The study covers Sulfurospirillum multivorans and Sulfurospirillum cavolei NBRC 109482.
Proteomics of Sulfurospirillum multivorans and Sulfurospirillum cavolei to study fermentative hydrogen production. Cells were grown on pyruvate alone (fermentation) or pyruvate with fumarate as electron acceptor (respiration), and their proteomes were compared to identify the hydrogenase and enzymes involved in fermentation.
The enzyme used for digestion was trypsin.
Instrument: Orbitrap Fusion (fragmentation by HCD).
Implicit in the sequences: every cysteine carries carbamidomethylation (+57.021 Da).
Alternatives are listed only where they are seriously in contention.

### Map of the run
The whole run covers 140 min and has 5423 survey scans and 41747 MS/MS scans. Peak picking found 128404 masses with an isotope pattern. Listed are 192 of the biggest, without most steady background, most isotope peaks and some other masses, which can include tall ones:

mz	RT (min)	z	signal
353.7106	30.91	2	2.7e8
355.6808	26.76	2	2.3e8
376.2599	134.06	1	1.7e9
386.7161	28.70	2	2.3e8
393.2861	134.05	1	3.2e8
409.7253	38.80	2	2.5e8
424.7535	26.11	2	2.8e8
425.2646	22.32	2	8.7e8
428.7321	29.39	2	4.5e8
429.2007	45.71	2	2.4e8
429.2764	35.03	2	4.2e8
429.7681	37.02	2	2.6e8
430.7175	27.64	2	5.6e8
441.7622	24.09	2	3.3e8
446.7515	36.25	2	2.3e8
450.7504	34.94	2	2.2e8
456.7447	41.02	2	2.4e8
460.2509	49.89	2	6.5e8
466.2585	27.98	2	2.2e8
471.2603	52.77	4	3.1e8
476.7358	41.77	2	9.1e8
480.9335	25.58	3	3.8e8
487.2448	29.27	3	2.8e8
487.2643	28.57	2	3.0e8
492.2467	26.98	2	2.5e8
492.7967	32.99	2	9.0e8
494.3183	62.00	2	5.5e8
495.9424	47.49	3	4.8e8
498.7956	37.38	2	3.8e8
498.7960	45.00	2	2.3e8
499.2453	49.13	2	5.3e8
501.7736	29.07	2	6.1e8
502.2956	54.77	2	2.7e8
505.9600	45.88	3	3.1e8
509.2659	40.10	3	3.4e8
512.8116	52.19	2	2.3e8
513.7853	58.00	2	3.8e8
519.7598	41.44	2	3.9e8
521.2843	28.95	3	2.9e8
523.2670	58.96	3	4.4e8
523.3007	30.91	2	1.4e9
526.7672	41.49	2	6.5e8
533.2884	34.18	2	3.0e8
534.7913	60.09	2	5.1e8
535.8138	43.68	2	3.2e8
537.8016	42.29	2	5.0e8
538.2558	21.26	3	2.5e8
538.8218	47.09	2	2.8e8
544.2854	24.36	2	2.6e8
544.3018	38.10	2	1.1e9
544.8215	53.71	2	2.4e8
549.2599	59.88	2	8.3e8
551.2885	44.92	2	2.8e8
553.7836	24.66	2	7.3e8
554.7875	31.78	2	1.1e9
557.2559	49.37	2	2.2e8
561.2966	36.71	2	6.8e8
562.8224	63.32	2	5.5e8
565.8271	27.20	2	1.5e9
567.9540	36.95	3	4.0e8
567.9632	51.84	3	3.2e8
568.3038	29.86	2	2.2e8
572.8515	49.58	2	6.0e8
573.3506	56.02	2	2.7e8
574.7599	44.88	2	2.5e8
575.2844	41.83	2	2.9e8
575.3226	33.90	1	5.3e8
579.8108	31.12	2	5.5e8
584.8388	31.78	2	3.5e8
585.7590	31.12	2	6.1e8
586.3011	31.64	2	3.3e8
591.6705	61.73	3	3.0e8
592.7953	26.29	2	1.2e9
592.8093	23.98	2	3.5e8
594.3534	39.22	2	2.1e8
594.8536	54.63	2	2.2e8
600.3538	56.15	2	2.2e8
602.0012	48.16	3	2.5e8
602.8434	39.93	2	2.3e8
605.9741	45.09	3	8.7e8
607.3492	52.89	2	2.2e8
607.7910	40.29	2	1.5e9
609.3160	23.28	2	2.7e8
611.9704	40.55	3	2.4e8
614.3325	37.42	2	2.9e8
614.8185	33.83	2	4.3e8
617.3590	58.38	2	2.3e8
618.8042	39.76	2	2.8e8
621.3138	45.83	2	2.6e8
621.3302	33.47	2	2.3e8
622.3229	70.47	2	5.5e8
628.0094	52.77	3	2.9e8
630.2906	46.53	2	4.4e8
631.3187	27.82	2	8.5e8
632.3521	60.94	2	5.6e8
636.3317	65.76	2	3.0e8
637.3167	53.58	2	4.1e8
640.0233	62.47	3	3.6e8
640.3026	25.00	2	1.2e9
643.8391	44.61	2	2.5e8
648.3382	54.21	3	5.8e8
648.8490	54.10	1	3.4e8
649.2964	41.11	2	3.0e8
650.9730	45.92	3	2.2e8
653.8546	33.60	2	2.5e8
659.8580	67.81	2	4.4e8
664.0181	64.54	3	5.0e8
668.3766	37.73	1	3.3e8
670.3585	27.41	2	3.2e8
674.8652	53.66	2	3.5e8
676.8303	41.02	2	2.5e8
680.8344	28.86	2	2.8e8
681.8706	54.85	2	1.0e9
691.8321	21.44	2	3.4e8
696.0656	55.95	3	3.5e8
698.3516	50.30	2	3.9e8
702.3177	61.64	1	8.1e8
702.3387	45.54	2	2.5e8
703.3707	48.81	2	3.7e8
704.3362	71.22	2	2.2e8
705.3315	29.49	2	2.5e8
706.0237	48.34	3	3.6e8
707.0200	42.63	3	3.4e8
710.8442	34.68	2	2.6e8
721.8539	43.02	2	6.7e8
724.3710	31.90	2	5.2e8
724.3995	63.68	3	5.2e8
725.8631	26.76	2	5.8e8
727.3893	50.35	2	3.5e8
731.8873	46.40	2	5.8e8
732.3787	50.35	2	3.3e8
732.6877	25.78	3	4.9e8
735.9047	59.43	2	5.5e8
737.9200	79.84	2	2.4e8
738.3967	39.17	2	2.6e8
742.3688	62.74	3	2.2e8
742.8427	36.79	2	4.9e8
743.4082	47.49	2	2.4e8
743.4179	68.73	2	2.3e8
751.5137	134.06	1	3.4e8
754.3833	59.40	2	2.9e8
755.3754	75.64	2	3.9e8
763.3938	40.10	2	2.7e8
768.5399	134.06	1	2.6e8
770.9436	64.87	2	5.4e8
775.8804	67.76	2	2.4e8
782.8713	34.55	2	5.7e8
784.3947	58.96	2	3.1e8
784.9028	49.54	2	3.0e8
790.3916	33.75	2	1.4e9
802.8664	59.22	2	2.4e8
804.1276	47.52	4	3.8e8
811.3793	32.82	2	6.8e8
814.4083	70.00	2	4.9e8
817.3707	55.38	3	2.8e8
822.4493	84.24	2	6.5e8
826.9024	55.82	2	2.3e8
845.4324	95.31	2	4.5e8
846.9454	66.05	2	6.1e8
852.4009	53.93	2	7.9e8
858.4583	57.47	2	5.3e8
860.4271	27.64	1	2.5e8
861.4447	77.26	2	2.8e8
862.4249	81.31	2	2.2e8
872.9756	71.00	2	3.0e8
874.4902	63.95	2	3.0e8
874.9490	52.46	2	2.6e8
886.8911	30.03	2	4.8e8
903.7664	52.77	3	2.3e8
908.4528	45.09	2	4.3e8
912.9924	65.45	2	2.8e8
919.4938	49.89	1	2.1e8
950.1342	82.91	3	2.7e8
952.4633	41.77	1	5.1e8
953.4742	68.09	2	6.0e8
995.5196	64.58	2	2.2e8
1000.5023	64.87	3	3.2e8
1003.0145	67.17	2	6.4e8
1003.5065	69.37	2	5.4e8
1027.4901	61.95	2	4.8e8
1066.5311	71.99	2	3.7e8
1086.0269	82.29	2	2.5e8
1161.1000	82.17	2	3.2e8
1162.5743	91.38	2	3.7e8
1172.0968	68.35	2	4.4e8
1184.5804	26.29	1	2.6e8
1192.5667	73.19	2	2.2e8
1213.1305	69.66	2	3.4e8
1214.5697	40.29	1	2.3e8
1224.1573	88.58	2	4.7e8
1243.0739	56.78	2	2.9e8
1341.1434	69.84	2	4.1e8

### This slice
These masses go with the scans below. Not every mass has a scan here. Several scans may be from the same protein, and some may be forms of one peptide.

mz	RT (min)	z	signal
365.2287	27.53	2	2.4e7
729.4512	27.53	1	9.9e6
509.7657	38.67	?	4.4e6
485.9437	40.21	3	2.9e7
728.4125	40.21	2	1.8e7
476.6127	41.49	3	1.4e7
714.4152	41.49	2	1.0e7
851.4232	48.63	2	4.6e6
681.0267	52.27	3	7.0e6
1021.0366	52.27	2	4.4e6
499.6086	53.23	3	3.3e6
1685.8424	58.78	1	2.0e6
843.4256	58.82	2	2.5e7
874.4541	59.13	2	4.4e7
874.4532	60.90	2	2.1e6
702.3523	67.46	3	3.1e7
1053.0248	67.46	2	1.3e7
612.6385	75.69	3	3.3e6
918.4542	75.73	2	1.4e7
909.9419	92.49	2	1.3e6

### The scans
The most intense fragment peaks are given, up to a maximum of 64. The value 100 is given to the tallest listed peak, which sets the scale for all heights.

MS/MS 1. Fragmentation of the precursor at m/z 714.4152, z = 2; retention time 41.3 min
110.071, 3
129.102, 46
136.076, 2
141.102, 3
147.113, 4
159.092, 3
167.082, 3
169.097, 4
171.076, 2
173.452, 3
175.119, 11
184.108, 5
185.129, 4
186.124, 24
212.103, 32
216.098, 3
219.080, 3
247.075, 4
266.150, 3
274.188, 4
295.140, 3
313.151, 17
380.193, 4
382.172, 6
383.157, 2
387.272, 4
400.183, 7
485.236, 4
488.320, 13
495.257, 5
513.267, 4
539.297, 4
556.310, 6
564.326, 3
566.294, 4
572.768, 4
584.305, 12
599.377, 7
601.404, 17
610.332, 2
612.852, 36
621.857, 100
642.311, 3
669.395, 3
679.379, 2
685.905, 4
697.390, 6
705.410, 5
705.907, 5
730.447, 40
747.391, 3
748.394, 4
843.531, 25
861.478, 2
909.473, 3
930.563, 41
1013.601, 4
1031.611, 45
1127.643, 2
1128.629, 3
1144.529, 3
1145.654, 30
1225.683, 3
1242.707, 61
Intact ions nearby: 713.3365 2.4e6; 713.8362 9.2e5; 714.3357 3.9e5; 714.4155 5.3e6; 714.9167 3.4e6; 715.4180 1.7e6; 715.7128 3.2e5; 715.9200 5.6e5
Sequence: GKPNTSIELTLVR
P(correct): 99%
Peak labels: b2-NH3 = 169.097; y1 = 175.119; internal PN-CO = 184.108; b2 = 186.124; internal PN = 212.103; internal NT = 216.098; b3-NH3 = 266.150; y2 = 274.188; internal PNT-H2O = 295.140; internal PNT = 313.151; b4-NH3 = 380.193; y3 = 387.272; internal PNTS = 400.183; y4 = 488.320; internal PNTSI = 513.267; y10-H2O(2+) = 564.326; y5 = 601.404; y11-H2O(2+) = 612.852; y11(2+) = 621.857; internal PNTSIE = 642.311; y12(2+) = 685.905; precursor-H2O(2+) = 705.410; precursor-NH3(2+) = 705.907; y6 = 730.447; y7 = 843.531; y8 = 930.563; y9-H2O = 1013.601; y9 = 1031.611; y10-H2O = 1127.643; y10-NH3 = 1128.629; y10 = 1145.654; y11-NH3 = 1225.683; y11 = 1242.707

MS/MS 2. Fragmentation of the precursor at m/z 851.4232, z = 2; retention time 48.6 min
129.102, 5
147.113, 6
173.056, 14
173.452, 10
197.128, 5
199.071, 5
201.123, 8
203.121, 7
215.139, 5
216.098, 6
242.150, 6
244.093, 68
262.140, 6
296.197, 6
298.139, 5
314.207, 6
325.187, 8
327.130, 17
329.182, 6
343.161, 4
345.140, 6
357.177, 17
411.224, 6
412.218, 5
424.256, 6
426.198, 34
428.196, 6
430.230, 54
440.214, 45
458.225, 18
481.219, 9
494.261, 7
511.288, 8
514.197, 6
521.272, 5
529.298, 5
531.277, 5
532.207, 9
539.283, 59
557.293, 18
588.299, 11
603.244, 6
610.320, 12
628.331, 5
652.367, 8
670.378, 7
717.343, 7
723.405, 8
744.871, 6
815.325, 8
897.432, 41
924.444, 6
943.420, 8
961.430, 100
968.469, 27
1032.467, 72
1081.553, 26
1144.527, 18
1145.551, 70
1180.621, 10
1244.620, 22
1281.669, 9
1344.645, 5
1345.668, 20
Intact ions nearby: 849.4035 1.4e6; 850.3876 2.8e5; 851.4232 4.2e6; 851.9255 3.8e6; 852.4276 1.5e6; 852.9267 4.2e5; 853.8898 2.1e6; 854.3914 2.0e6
Sequence: DGALTVIAPM(ox)EGTPADK
P(correct): 99%
Peak labels: y1-H2O = 129.102; y1 = 147.113; b2 = 173.056; internal LT-H2O = 197.128; internal TV = 201.123; internal LT = 215.139; a3 = 216.098; internal GAL = 242.150; b3 = 244.093; y2 = 262.140; internal LTV-H2O = 296.197; internal LTV = 314.207; a4 = 329.182; b4 = 357.177; y4-H2O = 412.218; y4 = 430.230; b5-H2O = 440.214; b5 = 458.225; y9(2+) = 481.219; a6 = 529.298; y5 = 531.277; internal PM(ox)EGT = 532.207; b6-H2O = 539.283; b6 = 557.293; y6 = 588.299; b7-H2O = 652.367; b7 = 670.378; y7 = 717.343; b8-H2O = 723.405; y9-CH4SO = 897.432; y9-H2O = 943.420; y9 = 961.430; y10-CH4SO = 968.469; y10 = 1032.467; y11-CH4SO = 1081.553; y11 = 1145.551; y12-CH4SO = 1180.621; y12 = 1244.620; y13-CH4SO = 1281.669; y13 = 1345.668

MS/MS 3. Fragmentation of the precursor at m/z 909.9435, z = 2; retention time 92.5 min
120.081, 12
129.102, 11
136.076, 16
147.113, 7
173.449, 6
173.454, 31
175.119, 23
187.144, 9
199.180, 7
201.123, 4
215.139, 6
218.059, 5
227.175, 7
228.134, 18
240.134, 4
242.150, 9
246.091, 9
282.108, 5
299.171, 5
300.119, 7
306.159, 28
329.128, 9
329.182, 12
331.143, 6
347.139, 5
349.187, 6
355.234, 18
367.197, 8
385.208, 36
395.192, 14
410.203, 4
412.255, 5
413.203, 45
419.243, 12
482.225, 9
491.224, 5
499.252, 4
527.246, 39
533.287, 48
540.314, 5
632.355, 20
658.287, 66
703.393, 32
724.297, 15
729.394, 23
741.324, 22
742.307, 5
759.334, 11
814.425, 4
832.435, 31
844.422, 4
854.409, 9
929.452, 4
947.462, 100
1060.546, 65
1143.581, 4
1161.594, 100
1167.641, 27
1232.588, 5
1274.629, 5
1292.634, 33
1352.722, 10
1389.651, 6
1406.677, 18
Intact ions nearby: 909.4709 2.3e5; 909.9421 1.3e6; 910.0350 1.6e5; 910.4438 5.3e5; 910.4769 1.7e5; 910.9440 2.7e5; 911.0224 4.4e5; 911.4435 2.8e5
Sequence: (pyro)-QSTLNMTIDEAVNIMR
P(correct): 99%
Peak labels: y1 = 175.119; internal TL-CO = 187.144; internal TL = 215.139; internal LN = 228.134; internal NM = 246.091; b3-H2O = 282.108; b3 = 300.119; y2 = 306.159; internal NMT-H2O = 329.128; internal TLN = 329.182; internal NMT = 347.139; a4 = 385.208; b4-H2O = 395.192; b4 = 413.203; y3 = 419.243; a5 = 499.252; b5 = 527.246; y4 = 533.287; y5 = 632.355; b6 = 658.287; y6 = 703.393; b7-H2O = 741.324; b7-NH3 = 742.307; b7 = 759.334; y7-H2O = 814.425; y7 = 832.435; y8-H2O = 929.452; y8 = 947.462; y9 = 1060.546; y10-H2O = 1143.581; y10 = 1161.594; y11-H2O = 1274.629; y11 = 1292.634; y12-NH3 = 1389.651; y12 = 1406.677

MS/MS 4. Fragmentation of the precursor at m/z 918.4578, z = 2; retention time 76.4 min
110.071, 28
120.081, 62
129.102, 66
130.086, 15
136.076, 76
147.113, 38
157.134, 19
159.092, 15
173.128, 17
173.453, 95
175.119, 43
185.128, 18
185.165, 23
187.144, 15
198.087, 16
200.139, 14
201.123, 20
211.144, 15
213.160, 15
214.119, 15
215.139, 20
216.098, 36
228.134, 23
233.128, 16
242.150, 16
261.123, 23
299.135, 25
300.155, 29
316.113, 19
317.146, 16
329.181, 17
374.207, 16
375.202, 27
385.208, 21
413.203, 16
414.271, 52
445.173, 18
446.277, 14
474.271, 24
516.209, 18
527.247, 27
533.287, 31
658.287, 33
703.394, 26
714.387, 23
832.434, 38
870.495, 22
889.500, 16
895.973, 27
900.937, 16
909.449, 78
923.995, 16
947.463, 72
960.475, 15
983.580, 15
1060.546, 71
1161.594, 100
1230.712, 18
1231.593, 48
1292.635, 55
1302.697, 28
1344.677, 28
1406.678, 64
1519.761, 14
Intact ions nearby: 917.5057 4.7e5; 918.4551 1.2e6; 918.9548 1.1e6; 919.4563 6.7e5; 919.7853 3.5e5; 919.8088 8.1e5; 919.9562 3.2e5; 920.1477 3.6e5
Compared with scan 3, the neutral mass is about 17.03 Da heavier. The peaks in common include scan 3's y4, y6, y7, y8, y9, y10, y11 and y12. Shifted by that mass: scan 3's b3 to 317.146.
Sequence: QSTLNMTIDEAVNIMR
P(correct): 99%
Peak labels: y1 = 175.119; b2-H2O = 198.087; b2 = 216.098; b3-H2O = 299.135; internal EAV = 300.155; internal DEA = 316.113; b3 = 317.146; internal TLN = 329.181; b4-NH3 = 413.203; b5-NH3 = 527.247; y4 = 533.287; b6-NH3 = 658.287; y6 = 703.394; y7 = 832.434; precursor-H2O(2+) = 909.449; y8 = 947.463; y9 = 1060.546; y10 = 1161.594; y11 = 1292.635; y12 = 1406.678; y13 = 1519.761

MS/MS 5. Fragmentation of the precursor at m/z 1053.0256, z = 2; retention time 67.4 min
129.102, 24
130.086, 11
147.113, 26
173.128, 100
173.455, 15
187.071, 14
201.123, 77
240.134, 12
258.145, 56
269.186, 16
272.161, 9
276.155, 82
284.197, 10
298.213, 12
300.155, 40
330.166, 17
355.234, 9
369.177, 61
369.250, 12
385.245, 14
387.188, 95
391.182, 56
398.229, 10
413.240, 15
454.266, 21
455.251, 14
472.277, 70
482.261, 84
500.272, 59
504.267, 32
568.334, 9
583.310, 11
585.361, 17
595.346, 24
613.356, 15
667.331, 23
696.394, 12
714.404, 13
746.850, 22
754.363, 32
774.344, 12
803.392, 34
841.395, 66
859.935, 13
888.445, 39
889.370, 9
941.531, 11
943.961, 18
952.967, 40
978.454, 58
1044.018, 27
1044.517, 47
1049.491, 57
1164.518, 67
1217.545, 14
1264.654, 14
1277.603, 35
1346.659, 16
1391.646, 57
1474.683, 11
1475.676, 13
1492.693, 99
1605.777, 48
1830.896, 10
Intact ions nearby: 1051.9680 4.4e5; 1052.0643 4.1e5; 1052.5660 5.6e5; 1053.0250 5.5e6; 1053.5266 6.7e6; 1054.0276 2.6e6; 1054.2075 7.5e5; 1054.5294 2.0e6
Sequence: SIEGLLTNLDAHSSYLDEK
P(correct): 99%
Peak labels: y1-H2O = 129.102; y1-NH3 = 130.086; y1 = 147.113; a2 = 173.128; internal EG = 187.071; b2 = 201.123; y2-H2O = 258.145; y2 = 276.155; internal GLL = 284.197; internal IEG = 300.155; b3 = 330.166; b4-H2O = 369.177; internal GLLT = 385.245; b4 = 387.188; y3 = 391.182; internal IEGL = 413.240; a5 = 472.277; b5-H2O = 482.261; b5 = 500.272; y4 = 504.267; a6 = 585.361; b6-H2O = 595.346; b6 = 613.356; y5 = 667.331; b7-H2O = 696.394; b7 = 714.404; y13(2+) = 746.850; y6 = 754.363; y14(2+) = 803.392; y7 = 841.395; y15(2+) = 859.935; y16(2+) = 888.445; b9 = 941.531; y17-H2O(2+) = 943.961; y17(2+) = 952.967; y8 = 978.454; precursor-H2O(2+) = 1044.018; precursor-NH3(2+) = 1044.517; y9 = 1049.491; y10 = 1164.518; b12 = 1264.654; y11 = 1277.603; y12 = 1391.646; y13-H2O = 1474.683; y13-NH3 = 1475.676; y13 = 1492.693; y14 = 1605.777

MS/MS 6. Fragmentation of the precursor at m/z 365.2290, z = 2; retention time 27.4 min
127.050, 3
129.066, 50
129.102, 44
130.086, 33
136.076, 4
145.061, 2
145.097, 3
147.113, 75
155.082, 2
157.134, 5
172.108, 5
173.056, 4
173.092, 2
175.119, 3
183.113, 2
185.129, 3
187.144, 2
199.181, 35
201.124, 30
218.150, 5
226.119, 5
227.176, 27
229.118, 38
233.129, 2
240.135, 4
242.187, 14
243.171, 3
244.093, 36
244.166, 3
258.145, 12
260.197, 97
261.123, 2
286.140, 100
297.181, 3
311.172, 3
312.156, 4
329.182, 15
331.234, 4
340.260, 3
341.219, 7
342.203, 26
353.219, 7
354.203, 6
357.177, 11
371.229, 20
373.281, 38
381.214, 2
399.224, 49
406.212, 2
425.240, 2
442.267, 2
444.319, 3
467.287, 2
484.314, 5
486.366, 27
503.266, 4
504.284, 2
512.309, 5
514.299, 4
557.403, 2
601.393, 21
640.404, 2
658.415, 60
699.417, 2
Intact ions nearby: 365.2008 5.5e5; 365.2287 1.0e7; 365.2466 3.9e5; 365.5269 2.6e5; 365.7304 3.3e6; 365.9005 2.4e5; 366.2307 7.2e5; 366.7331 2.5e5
Sequence: AGDIILK
P(correct): 99%
Peak labels: b2 = 129.066; y1-H2O = 129.102; y1-NH3 = 130.086; internal GD-CO = 145.061; y1 = 147.113; internal GD = 173.056; internal II-CO = 199.181; internal DI-CO = 201.124; internal II = 227.176; internal DI = 229.118; y2-H2O = 242.187; y2-NH3 = 243.171; b3 = 244.093; y2 = 260.197; internal GDI = 286.140; a4 = 329.182; internal IIL = 340.260; internal DII = 342.203; b4 = 357.177; y3 = 373.281; internal GDII = 399.224; y4 = 486.366; y5 = 601.393; y6-H2O = 640.404; y6 = 658.415

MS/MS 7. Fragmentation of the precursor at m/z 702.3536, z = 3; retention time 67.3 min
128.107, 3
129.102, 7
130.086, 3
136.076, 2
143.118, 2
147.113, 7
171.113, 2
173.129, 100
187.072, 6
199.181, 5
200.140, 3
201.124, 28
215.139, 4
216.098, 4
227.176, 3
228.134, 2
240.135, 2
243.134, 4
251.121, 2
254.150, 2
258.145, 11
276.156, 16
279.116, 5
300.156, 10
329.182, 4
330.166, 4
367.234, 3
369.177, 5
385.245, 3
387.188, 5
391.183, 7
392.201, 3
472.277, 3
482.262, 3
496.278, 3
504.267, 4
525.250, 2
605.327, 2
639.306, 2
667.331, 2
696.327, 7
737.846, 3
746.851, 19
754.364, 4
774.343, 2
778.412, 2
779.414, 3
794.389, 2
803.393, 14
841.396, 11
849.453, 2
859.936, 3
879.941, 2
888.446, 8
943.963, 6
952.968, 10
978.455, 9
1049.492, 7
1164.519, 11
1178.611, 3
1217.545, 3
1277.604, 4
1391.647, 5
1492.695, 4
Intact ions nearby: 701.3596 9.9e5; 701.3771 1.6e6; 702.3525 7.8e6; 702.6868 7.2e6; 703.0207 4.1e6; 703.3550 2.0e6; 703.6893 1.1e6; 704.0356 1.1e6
The same neutral mass as scan 5, in a different charge state and at about the same time. The peaks in common include that scan's y11, y12, y13, y13(2+), y14(2+), y15(2+), y16(2+) and y17(2+).
Sequence: SIEGLLTNLDAHSSYLDEK
P(correct): 99%
Peak labels: y1-H2O = 129.102; y1-NH3 = 130.086; imm. Y = 136.076; internal GL-CO = 143.118; y1 = 147.113; internal GL = 171.113; a2 = 173.129; internal EG = 187.072; internal LL-CO = 199.181; internal NL-CO = 200.140; b2 = 201.124; internal LT = 215.139; internal TN = 216.098; internal LL = 227.176; internal NL = 228.134; internal IE = 243.134; y2-H2O = 258.145; y2 = 276.156; internal IEG = 300.156; internal LTN = 329.182; b3 = 330.166; b4-H2O = 369.177; internal GLLT = 385.245; b4 = 387.188; y3 = 391.183; b5-H2O = 482.262; y4 = 504.267; y9(2+) = 525.250; y11(2+) = 639.306; y5 = 667.331; y12(2+) = 696.327; y13-H2O(2+) = 737.846; y13(2+) = 746.851; y6 = 754.364; y14-H2O(2+) = 794.389; y14(2+) = 803.393; y7 = 841.396; y15(2+) = 859.936; y16-NH3(2+) = 879.941; y16(2+) = 888.446; y17-H2O(2+) = 943.963; y17(2+) = 952.968; y8 = 978.455; y9 = 1049.492; y10 = 1164.519; y11 = 1277.604; y12 = 1391.647; y13 = 1492.695

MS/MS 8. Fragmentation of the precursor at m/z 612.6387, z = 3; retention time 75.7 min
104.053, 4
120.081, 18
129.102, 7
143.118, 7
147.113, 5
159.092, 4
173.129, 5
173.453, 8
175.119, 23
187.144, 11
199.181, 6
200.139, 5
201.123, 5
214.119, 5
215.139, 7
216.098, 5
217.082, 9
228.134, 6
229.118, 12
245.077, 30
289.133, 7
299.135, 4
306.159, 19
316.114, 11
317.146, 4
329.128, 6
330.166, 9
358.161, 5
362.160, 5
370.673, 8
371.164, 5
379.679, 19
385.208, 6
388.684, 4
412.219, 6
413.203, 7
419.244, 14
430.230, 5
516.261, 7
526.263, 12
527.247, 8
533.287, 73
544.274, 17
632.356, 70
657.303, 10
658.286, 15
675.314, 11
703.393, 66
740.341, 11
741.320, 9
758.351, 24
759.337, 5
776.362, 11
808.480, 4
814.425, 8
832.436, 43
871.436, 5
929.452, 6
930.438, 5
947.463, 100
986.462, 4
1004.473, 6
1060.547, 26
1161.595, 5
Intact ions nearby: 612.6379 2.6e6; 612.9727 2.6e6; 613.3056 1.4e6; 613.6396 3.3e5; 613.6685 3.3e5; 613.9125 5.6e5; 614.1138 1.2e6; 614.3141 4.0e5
The same neutral mass as scan 4, at another charge. Shared peaks include that scan's b3, y1, y4, y6, y7, y8, y9 and y10.
Sequence: QSTLNMTIDEAVNIMR
P(correct): 99%
Peak labels: imm. M = 104.053; y1 = 175.119; internal TL-CO = 187.144; internal LN-CO = 200.139; internal ID-CO = 201.123; internal VN = 214.119; internal TL = 215.139; b2 = 216.098; internal DE-CO = 217.082; internal LN = 228.134; internal ID = 229.118; internal DE = 245.077; y2-NH3 = 289.133; b3-H2O = 299.135; y2 = 306.159; internal DEA = 316.114; b3 = 317.146; internal TID = 330.166; internal IDE = 358.161; b4-H2O = 412.219; b4-NH3 = 413.203; y3 = 419.244; b4 = 430.230; y4-NH3 = 516.261; b5-H2O = 526.263; b5-NH3 = 527.247; y4 = 533.287; b5 = 544.274; y5 = 632.356; b6-H2O = 657.303; b6-NH3 = 658.286; b6 = 675.314; y6 = 703.393; b7-H2O = 758.351; b7-NH3 = 759.337; b7 = 776.362; y7-H2O = 814.425; y7 = 832.436; b8-H2O = 871.436; y8-H2O = 929.452; y8-NH3 = 930.438; y8 = 947.463; b9-H2O = 986.462; b9 = 1004.473; y9 = 1060.547; y10 = 1161.595

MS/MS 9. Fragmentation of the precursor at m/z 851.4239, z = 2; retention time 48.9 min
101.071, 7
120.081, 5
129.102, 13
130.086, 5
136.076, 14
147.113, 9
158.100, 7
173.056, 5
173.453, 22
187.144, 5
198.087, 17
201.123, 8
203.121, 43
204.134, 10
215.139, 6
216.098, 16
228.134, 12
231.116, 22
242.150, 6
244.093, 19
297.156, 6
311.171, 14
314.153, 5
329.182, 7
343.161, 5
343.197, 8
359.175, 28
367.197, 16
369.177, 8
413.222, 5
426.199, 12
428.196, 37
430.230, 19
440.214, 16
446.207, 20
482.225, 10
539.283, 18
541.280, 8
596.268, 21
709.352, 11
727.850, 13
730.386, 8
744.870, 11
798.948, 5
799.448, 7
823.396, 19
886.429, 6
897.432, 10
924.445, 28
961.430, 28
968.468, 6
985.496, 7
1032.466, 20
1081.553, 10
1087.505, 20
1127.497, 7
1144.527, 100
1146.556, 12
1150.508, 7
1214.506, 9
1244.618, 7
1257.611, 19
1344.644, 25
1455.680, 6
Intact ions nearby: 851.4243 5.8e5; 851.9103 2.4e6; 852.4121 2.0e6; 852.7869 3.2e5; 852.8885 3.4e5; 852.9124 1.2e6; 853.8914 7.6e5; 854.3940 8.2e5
The same precursor as scan 2 and at about the same time. Recurring here: scan 2's b2, b3, y1, y4, y9, y10 and y12.
Sequence: DGALTVIAPM(ox)EGTPADK
P(correct): 99%
Peak labels: y1-H2O = 129.102; y1-NH3 = 130.086; y1 = 147.113; b2 = 173.056; a3 = 216.098; b3 = 244.093; y4 = 430.230; b5-H2O = 440.214; b6-H2O = 539.283; y9-CH4SO = 897.432; y9 = 961.430; y10-CH4SO = 968.468; b10 = 985.496; y10 = 1032.466; y11-CH4SO = 1081.553; y12 = 1244.618

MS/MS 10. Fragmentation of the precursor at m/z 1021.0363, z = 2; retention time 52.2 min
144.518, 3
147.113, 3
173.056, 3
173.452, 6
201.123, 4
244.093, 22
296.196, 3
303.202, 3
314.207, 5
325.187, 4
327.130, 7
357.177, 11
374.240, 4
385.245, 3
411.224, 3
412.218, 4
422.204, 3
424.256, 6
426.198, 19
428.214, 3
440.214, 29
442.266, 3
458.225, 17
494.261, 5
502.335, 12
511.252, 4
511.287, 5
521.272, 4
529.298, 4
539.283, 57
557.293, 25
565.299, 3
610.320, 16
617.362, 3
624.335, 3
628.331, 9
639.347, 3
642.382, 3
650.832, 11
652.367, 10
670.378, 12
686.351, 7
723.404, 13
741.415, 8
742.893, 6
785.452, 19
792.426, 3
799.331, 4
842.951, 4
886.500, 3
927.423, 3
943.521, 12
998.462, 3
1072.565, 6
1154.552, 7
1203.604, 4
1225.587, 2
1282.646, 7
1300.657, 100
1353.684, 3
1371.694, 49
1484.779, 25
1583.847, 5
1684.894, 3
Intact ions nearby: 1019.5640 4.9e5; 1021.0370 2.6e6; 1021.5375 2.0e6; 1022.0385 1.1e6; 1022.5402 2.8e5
Relative to scan 9, the neutral mass is about 339.22 Da heavier. The peaks in common include scan 9's b2, b3 and y1. Shifted by that mass: that scan's y9 to 1300.657 (y13 here), y10 to 1371.694 (y14 here), y12 to 1583.847 (y16 here).
Sequence: DGALTVIAPMEGTPADKAGVK
P(correct): 99%
Peak labels: y1 = 147.113; b2 = 173.056; internal TV = 201.123; b3 = 244.093; internal LTV-H2O = 296.196; y3 = 303.202; internal LTV = 314.207; b4 = 357.177; y4 = 374.240; internal ALTV = 385.245; internal PADK = 412.218; b5-H2O = 440.214; b5 = 458.225; y5 = 502.335; a6 = 529.298; b6-H2O = 539.283; b6 = 557.293; y6 = 617.362; a7 = 642.382; y13(2+) = 650.832; b7-H2O = 652.367; b7 = 670.378; y14(2+) = 686.351; b8-H2O = 723.404; b8 = 741.415; y15(2+) = 742.893; y8 = 785.452; y16(2+) = 792.426; y17(2+) = 842.951; y9 = 886.500; y10 = 943.521; y11 = 1072.565; y12 = 1203.604; y13-H2O = 1282.646; y13 = 1300.657; b14 = 1353.684; y14 = 1371.694; y15 = 1484.779; y16 = 1583.847; y17 = 1684.894

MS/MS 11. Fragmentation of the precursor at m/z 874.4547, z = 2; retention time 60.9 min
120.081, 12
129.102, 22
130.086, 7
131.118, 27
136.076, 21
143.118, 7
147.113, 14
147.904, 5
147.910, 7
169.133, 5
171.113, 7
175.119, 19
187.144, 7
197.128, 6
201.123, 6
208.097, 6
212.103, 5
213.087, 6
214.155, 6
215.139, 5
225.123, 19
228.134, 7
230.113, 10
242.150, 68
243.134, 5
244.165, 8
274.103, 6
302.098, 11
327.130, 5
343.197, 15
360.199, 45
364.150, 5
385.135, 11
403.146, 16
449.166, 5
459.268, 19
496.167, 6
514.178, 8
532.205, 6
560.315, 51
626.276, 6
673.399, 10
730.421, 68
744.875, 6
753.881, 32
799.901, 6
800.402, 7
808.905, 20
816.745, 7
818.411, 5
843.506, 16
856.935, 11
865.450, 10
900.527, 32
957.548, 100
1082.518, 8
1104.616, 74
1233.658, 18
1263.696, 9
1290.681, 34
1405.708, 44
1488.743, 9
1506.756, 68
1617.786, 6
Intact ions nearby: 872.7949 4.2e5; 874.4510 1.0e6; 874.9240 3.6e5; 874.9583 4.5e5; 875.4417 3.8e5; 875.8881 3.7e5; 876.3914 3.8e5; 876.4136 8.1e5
Sequence: IQTDGEFGGLGITVGQR
P(correct): 99%
Peak labels: imm. F = 120.081; internal GL-CO = 143.118; internal GL = 171.113; y1 = 175.119; internal IT-CO = 187.144; internal IT-H2O = 197.128; internal TV = 201.123; internal QT-H2O = 212.103; a2 = 214.155; internal IT = 215.139; b2-NH3 = 225.123; internal GGL = 228.134; internal QT = 230.113; b2 = 242.150; internal TDG = 274.103; internal DGE = 302.098; b3 = 343.197; y3 = 360.199; internal TDGE = 403.146; internal DGEF = 449.166; y4 = 459.268; y5 = 560.315; b6-H2O = 626.276; y6 = 673.399; y7 = 730.421; y15-H2O(2+) = 744.875; y15(2+) = 753.881; y16-H2O(2+) = 808.905; y8 = 843.506; precursor-H2O(2+) = 865.450; y9 = 900.527; y10 = 957.548; y11 = 1104.616; y12 = 1233.658; y13 = 1290.681; y14 = 1405.708; y15-H2O = 1488.743; y15 = 1506.756; y16-NH3 = 1617.786

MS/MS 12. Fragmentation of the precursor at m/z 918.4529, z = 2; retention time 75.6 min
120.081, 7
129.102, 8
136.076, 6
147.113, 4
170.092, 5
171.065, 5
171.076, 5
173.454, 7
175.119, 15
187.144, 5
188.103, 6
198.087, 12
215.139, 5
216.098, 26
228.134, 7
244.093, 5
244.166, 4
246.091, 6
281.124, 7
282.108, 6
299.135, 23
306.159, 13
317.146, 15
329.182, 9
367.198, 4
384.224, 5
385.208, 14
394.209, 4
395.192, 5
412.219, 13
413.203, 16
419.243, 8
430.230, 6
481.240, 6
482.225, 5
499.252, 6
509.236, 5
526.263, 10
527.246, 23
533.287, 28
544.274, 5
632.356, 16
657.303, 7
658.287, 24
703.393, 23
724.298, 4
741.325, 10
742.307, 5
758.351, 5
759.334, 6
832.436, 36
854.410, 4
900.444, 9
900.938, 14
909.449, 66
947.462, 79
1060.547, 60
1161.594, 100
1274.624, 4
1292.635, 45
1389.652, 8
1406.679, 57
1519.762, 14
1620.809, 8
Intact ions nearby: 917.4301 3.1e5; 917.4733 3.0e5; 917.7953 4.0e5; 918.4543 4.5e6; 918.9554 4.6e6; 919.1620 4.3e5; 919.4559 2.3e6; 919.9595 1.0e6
Same neutral mass as scan 8, in a different charge state and at about the same time. The peaks in common include scan 8's y3, y4, y5, y6, y7, y8, y9 and y10.
Sequence: QSTLNMTIDEAVNIMR
P(correct): 99%
Peak labels: y1 = 175.119; internal TL-CO = 187.144; a2 = 188.103; b2-H2O = 198.087; internal TL = 215.139; b2 = 216.098; internal LN = 228.134; internal NM = 246.091; b3-H2O = 299.135; y2 = 306.159; b3 = 317.146; internal TLN = 329.182; b4-H2O = 412.219; b4-NH3 = 413.203; y3 = 419.243; b4 = 430.230; b5-H2O = 526.263; b5-NH3 = 527.246; y4 = 533.287; b5 = 544.274; y5 = 632.356; b6-H2O = 657.303; b6-NH3 = 658.287; y6 = 703.393; b7-H2O = 758.351; b7-NH3 = 759.334; y7 = 832.436; precursor-H2O(2+) = 909.449; y8 = 947.462; y9 = 1060.547; y10 = 1161.594; y11-H2O = 1274.624; y11 = 1292.635; y12-NH3 = 1389.652; y12 = 1406.679; y13 = 1519.762; y14 = 1620.809

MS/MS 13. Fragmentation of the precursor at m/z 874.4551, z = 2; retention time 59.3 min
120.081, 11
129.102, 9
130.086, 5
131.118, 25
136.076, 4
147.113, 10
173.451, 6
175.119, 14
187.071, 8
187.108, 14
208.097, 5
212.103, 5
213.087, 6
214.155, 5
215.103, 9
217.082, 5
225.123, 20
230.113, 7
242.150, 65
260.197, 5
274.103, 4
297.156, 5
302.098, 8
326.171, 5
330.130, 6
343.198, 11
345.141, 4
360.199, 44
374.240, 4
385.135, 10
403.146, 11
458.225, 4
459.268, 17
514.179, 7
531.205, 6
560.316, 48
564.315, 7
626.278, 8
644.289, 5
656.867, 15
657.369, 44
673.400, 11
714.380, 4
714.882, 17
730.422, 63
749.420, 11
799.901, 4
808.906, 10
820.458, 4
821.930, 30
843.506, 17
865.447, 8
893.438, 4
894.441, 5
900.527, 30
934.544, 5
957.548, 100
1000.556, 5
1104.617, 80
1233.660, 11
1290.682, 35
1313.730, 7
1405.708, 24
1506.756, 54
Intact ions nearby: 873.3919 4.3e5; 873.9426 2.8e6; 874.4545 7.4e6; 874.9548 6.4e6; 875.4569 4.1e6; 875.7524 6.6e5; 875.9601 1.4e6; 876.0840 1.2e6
Same precursor as scan 11, but 2 min earlier. Recurring here: that scan's y8, y9, y10, y11, y12, y13, y14 and y15.
Sequence: IQTDGEFGGLGITVGQR
P(correct): 99%
Peak labels: imm. F = 120.081; y1 = 175.119; internal GE = 187.071; internal QT-H2O = 212.103; a2 = 214.155; internal TD = 217.082; b2-NH3 = 225.123; internal QT = 230.113; b2 = 242.150; internal TDG = 274.103; internal DGE = 302.098; b3-NH3 = 326.171; b3 = 343.198; internal QTD = 345.141; y3 = 360.199; internal TDGE = 403.146; b4 = 458.225; y4 = 459.268; y5 = 560.316; b6-H2O = 626.278; b6 = 644.289; y6 = 673.400; y7 = 730.422; y16-H2O(2+) = 808.906; y8 = 843.506; precursor-H2O(2+) = 865.447; y9 = 900.527; y10 = 957.548; y11 = 1104.617; y12 = 1233.660; y13 = 1290.682; y14 = 1405.708; y15 = 1506.756

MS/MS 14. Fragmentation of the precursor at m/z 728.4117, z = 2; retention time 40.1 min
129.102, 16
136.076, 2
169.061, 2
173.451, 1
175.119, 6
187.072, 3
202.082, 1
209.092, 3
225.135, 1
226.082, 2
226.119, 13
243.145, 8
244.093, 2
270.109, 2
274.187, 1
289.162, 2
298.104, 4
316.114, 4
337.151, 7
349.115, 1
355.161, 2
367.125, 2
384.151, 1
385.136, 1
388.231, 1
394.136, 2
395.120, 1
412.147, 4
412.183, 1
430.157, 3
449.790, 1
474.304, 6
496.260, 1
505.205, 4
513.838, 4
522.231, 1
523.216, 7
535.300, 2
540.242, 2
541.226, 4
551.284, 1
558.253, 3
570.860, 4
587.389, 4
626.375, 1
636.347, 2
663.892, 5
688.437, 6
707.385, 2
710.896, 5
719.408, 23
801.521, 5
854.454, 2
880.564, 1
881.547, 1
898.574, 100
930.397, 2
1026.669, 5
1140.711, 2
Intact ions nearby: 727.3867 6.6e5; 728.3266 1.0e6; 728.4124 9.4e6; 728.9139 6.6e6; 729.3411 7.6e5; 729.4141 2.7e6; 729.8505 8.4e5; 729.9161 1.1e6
Sequence: EGENKPLTISIVR
P(correct): 99%
Peak labels: b2-H2O = 169.061; y1 = 175.119; b2 = 187.072; internal EN-H2O = 226.082; internal NK = 243.145; internal EN = 244.093; y2 = 274.187; b3-H2O = 298.104; b3 = 316.114; b4-H2O = 412.147; b4 = 430.157; y8(2+) = 449.790; y4 = 474.304; y9(2+) = 513.838; b5-H2O = 540.242; b5-NH3 = 541.226; b5 = 558.253; y10(2+) = 570.860; y5 = 587.389; y11-H2O(2+) = 626.375; y12(2+) = 663.892; y6 = 688.437; precursor-H2O(2+) = 719.408; y7 = 801.521; y8-H2O = 880.564; y8-NH3 = 881.547; y8 = 898.574; y9 = 1026.669; y10 = 1140.711

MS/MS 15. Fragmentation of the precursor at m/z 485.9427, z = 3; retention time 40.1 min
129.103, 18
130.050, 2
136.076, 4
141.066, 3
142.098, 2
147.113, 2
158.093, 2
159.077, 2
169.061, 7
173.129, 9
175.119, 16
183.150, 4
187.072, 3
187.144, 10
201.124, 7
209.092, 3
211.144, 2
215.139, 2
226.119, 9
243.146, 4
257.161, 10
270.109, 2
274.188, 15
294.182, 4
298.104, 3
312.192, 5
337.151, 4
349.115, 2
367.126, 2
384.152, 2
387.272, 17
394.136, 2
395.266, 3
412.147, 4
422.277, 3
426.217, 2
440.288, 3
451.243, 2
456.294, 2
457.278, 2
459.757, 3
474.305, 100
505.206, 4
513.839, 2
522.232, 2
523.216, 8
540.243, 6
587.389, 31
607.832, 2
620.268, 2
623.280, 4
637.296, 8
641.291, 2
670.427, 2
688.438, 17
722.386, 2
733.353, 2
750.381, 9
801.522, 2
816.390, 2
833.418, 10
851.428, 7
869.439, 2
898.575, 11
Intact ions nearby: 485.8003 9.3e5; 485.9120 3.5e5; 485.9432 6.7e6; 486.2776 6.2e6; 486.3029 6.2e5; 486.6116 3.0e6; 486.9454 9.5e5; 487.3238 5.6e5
The same neutral mass as scan 14, at another charge and at about the same time. The peaks in common include that scan's y1, y2, y4, y5, y6, y7, y8 and y9(2+).
Sequence: EGENKPLTISIVR
P(correct): 99%
Peak labels: y1-NH3 = 158.093; a2 = 159.077; b2-H2O = 169.061; internal IS-CO = 173.129; y1 = 175.119; internal PL-CO = 183.150; b2 = 187.072; internal LT-CO = 187.144; internal IS = 201.124; internal PL = 211.144; internal LT = 215.139; internal NK = 243.146; y2-NH3 = 257.161; y2 = 274.188; internal PLT-H2O = 294.182; b3-H2O = 298.104; internal PLT = 312.192; y3 = 387.272; b4-H2O = 412.147; b8-H2O(2+) = 426.217; internal KPLT = 440.288; y4-H2O = 456.294; y4-NH3 = 457.278; y4 = 474.305; y9(2+) = 513.839; b5-H2O = 540.243; y5 = 587.389; b6-H2O = 637.296; y6-H2O = 670.427; y6 = 688.438; b7-H2O = 750.381; y7 = 801.522; b8-H2O = 851.428; b8 = 869.439; y8 = 898.575

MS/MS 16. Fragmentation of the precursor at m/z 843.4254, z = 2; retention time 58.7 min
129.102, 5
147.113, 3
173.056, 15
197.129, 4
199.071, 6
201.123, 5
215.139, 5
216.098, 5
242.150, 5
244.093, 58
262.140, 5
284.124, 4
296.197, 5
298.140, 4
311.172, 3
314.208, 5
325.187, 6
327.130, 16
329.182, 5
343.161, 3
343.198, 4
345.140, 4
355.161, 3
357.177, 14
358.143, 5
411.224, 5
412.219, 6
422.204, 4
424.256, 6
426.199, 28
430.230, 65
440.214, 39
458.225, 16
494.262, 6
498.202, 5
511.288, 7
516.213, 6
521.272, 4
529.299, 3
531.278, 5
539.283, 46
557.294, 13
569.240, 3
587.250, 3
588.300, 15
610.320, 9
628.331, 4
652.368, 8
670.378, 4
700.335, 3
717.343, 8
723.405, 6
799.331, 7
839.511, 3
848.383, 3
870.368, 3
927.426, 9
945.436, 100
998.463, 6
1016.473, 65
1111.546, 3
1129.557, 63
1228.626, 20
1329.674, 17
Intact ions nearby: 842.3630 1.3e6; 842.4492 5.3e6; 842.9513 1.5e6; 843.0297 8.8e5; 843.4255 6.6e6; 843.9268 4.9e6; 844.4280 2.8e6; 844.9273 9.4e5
Relative to scan 2, the neutral mass is about 16.00 Da lighter. The peaks in common include scan 2's b6, b7, y1, y2, y4, y5, y6 and y7. Shifted by that mass: scan 2's y9 to 945.436, y10 to 1016.473, y11 to 1129.557, y12 to 1228.626, y13 to 1329.674.
Sequence: DGALTVIAPMEGTPADK
P(correct): 99%
Peak labels: y1-H2O = 129.102; y1 = 147.113; b2 = 173.056; internal LT-H2O = 197.129; internal TV = 201.123; internal LT = 215.139; a3 = 216.098; internal GAL = 242.150; b3 = 244.093; y2 = 262.140; internal PAD = 284.124; internal LTV-H2O = 296.197; internal LTV = 314.208; a4 = 329.182; internal GALT = 343.198; b4 = 357.177; internal PME = 358.143; y4-H2O = 412.219; y4 = 430.230; b5-H2O = 440.214; b5 = 458.225; internal PMEGT = 516.213; a6 = 529.299; y5 = 531.278; b6-H2O = 539.283; b6 = 557.294; y6 = 588.300; b7-H2O = 652.368; b7 = 670.378; y7 = 717.343; b8-H2O = 723.405; y8 = 848.383; y9-H2O = 927.426; y9 = 945.436; y10-H2O = 998.463; y10 = 1016.473; y11-H2O = 1111.546; y11 = 1129.557; y12 = 1228.626; y13 = 1329.674

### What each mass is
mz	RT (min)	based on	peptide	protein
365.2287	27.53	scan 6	AGDIILK	prc2
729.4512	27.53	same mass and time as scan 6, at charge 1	AGDIILK	prc2
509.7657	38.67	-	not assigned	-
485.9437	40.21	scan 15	EGENKPLTISIVR	prc2
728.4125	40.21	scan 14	EGENKPLTISIVR	prc2
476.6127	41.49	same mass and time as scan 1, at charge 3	GKPNTSIELTLVR	prc2
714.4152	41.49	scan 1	GKPNTSIELTLVR	prc2
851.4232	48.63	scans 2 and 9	DGALTVIAPM(ox)EGTPADK	prc2
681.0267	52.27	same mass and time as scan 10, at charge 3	DGALTVIAPMEGTPADKAGVK	prc2
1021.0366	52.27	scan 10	DGALTVIAPMEGTPADKAGVK	prc2
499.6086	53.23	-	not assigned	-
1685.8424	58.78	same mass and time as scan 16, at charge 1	DGALTVIAPMEGTPADK	prc2
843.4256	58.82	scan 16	DGALTVIAPMEGTPADK	prc2
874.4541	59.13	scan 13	IQTDGEFGGLGITVGQR	prc2
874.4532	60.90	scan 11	IQTDGEFGGLGITVGQR	prc2
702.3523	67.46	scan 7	SIEGLLTNLDAHSSYLDEK	prc2
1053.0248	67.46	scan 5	SIEGLLTNLDAHSSYLDEK	prc2
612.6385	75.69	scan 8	QSTLNMTIDEAVNIMR	prc2
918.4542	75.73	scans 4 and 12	QSTLNMTIDEAVNIMR	prc2
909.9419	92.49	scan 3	(pyro)-QSTLNMTIDEAVNIMR	prc2

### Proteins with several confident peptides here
- Scans 1, 2, 3, 4, 5, 6, 7, 8, 9, 10, 11, 12, 13, 14, 15 and 16: 8 peptides of Carboxy-terminal-processing protease (prc2, A0AA86DYI4). These scans cover residues 69-87, 94-138 and 142-183 of its 443 residues.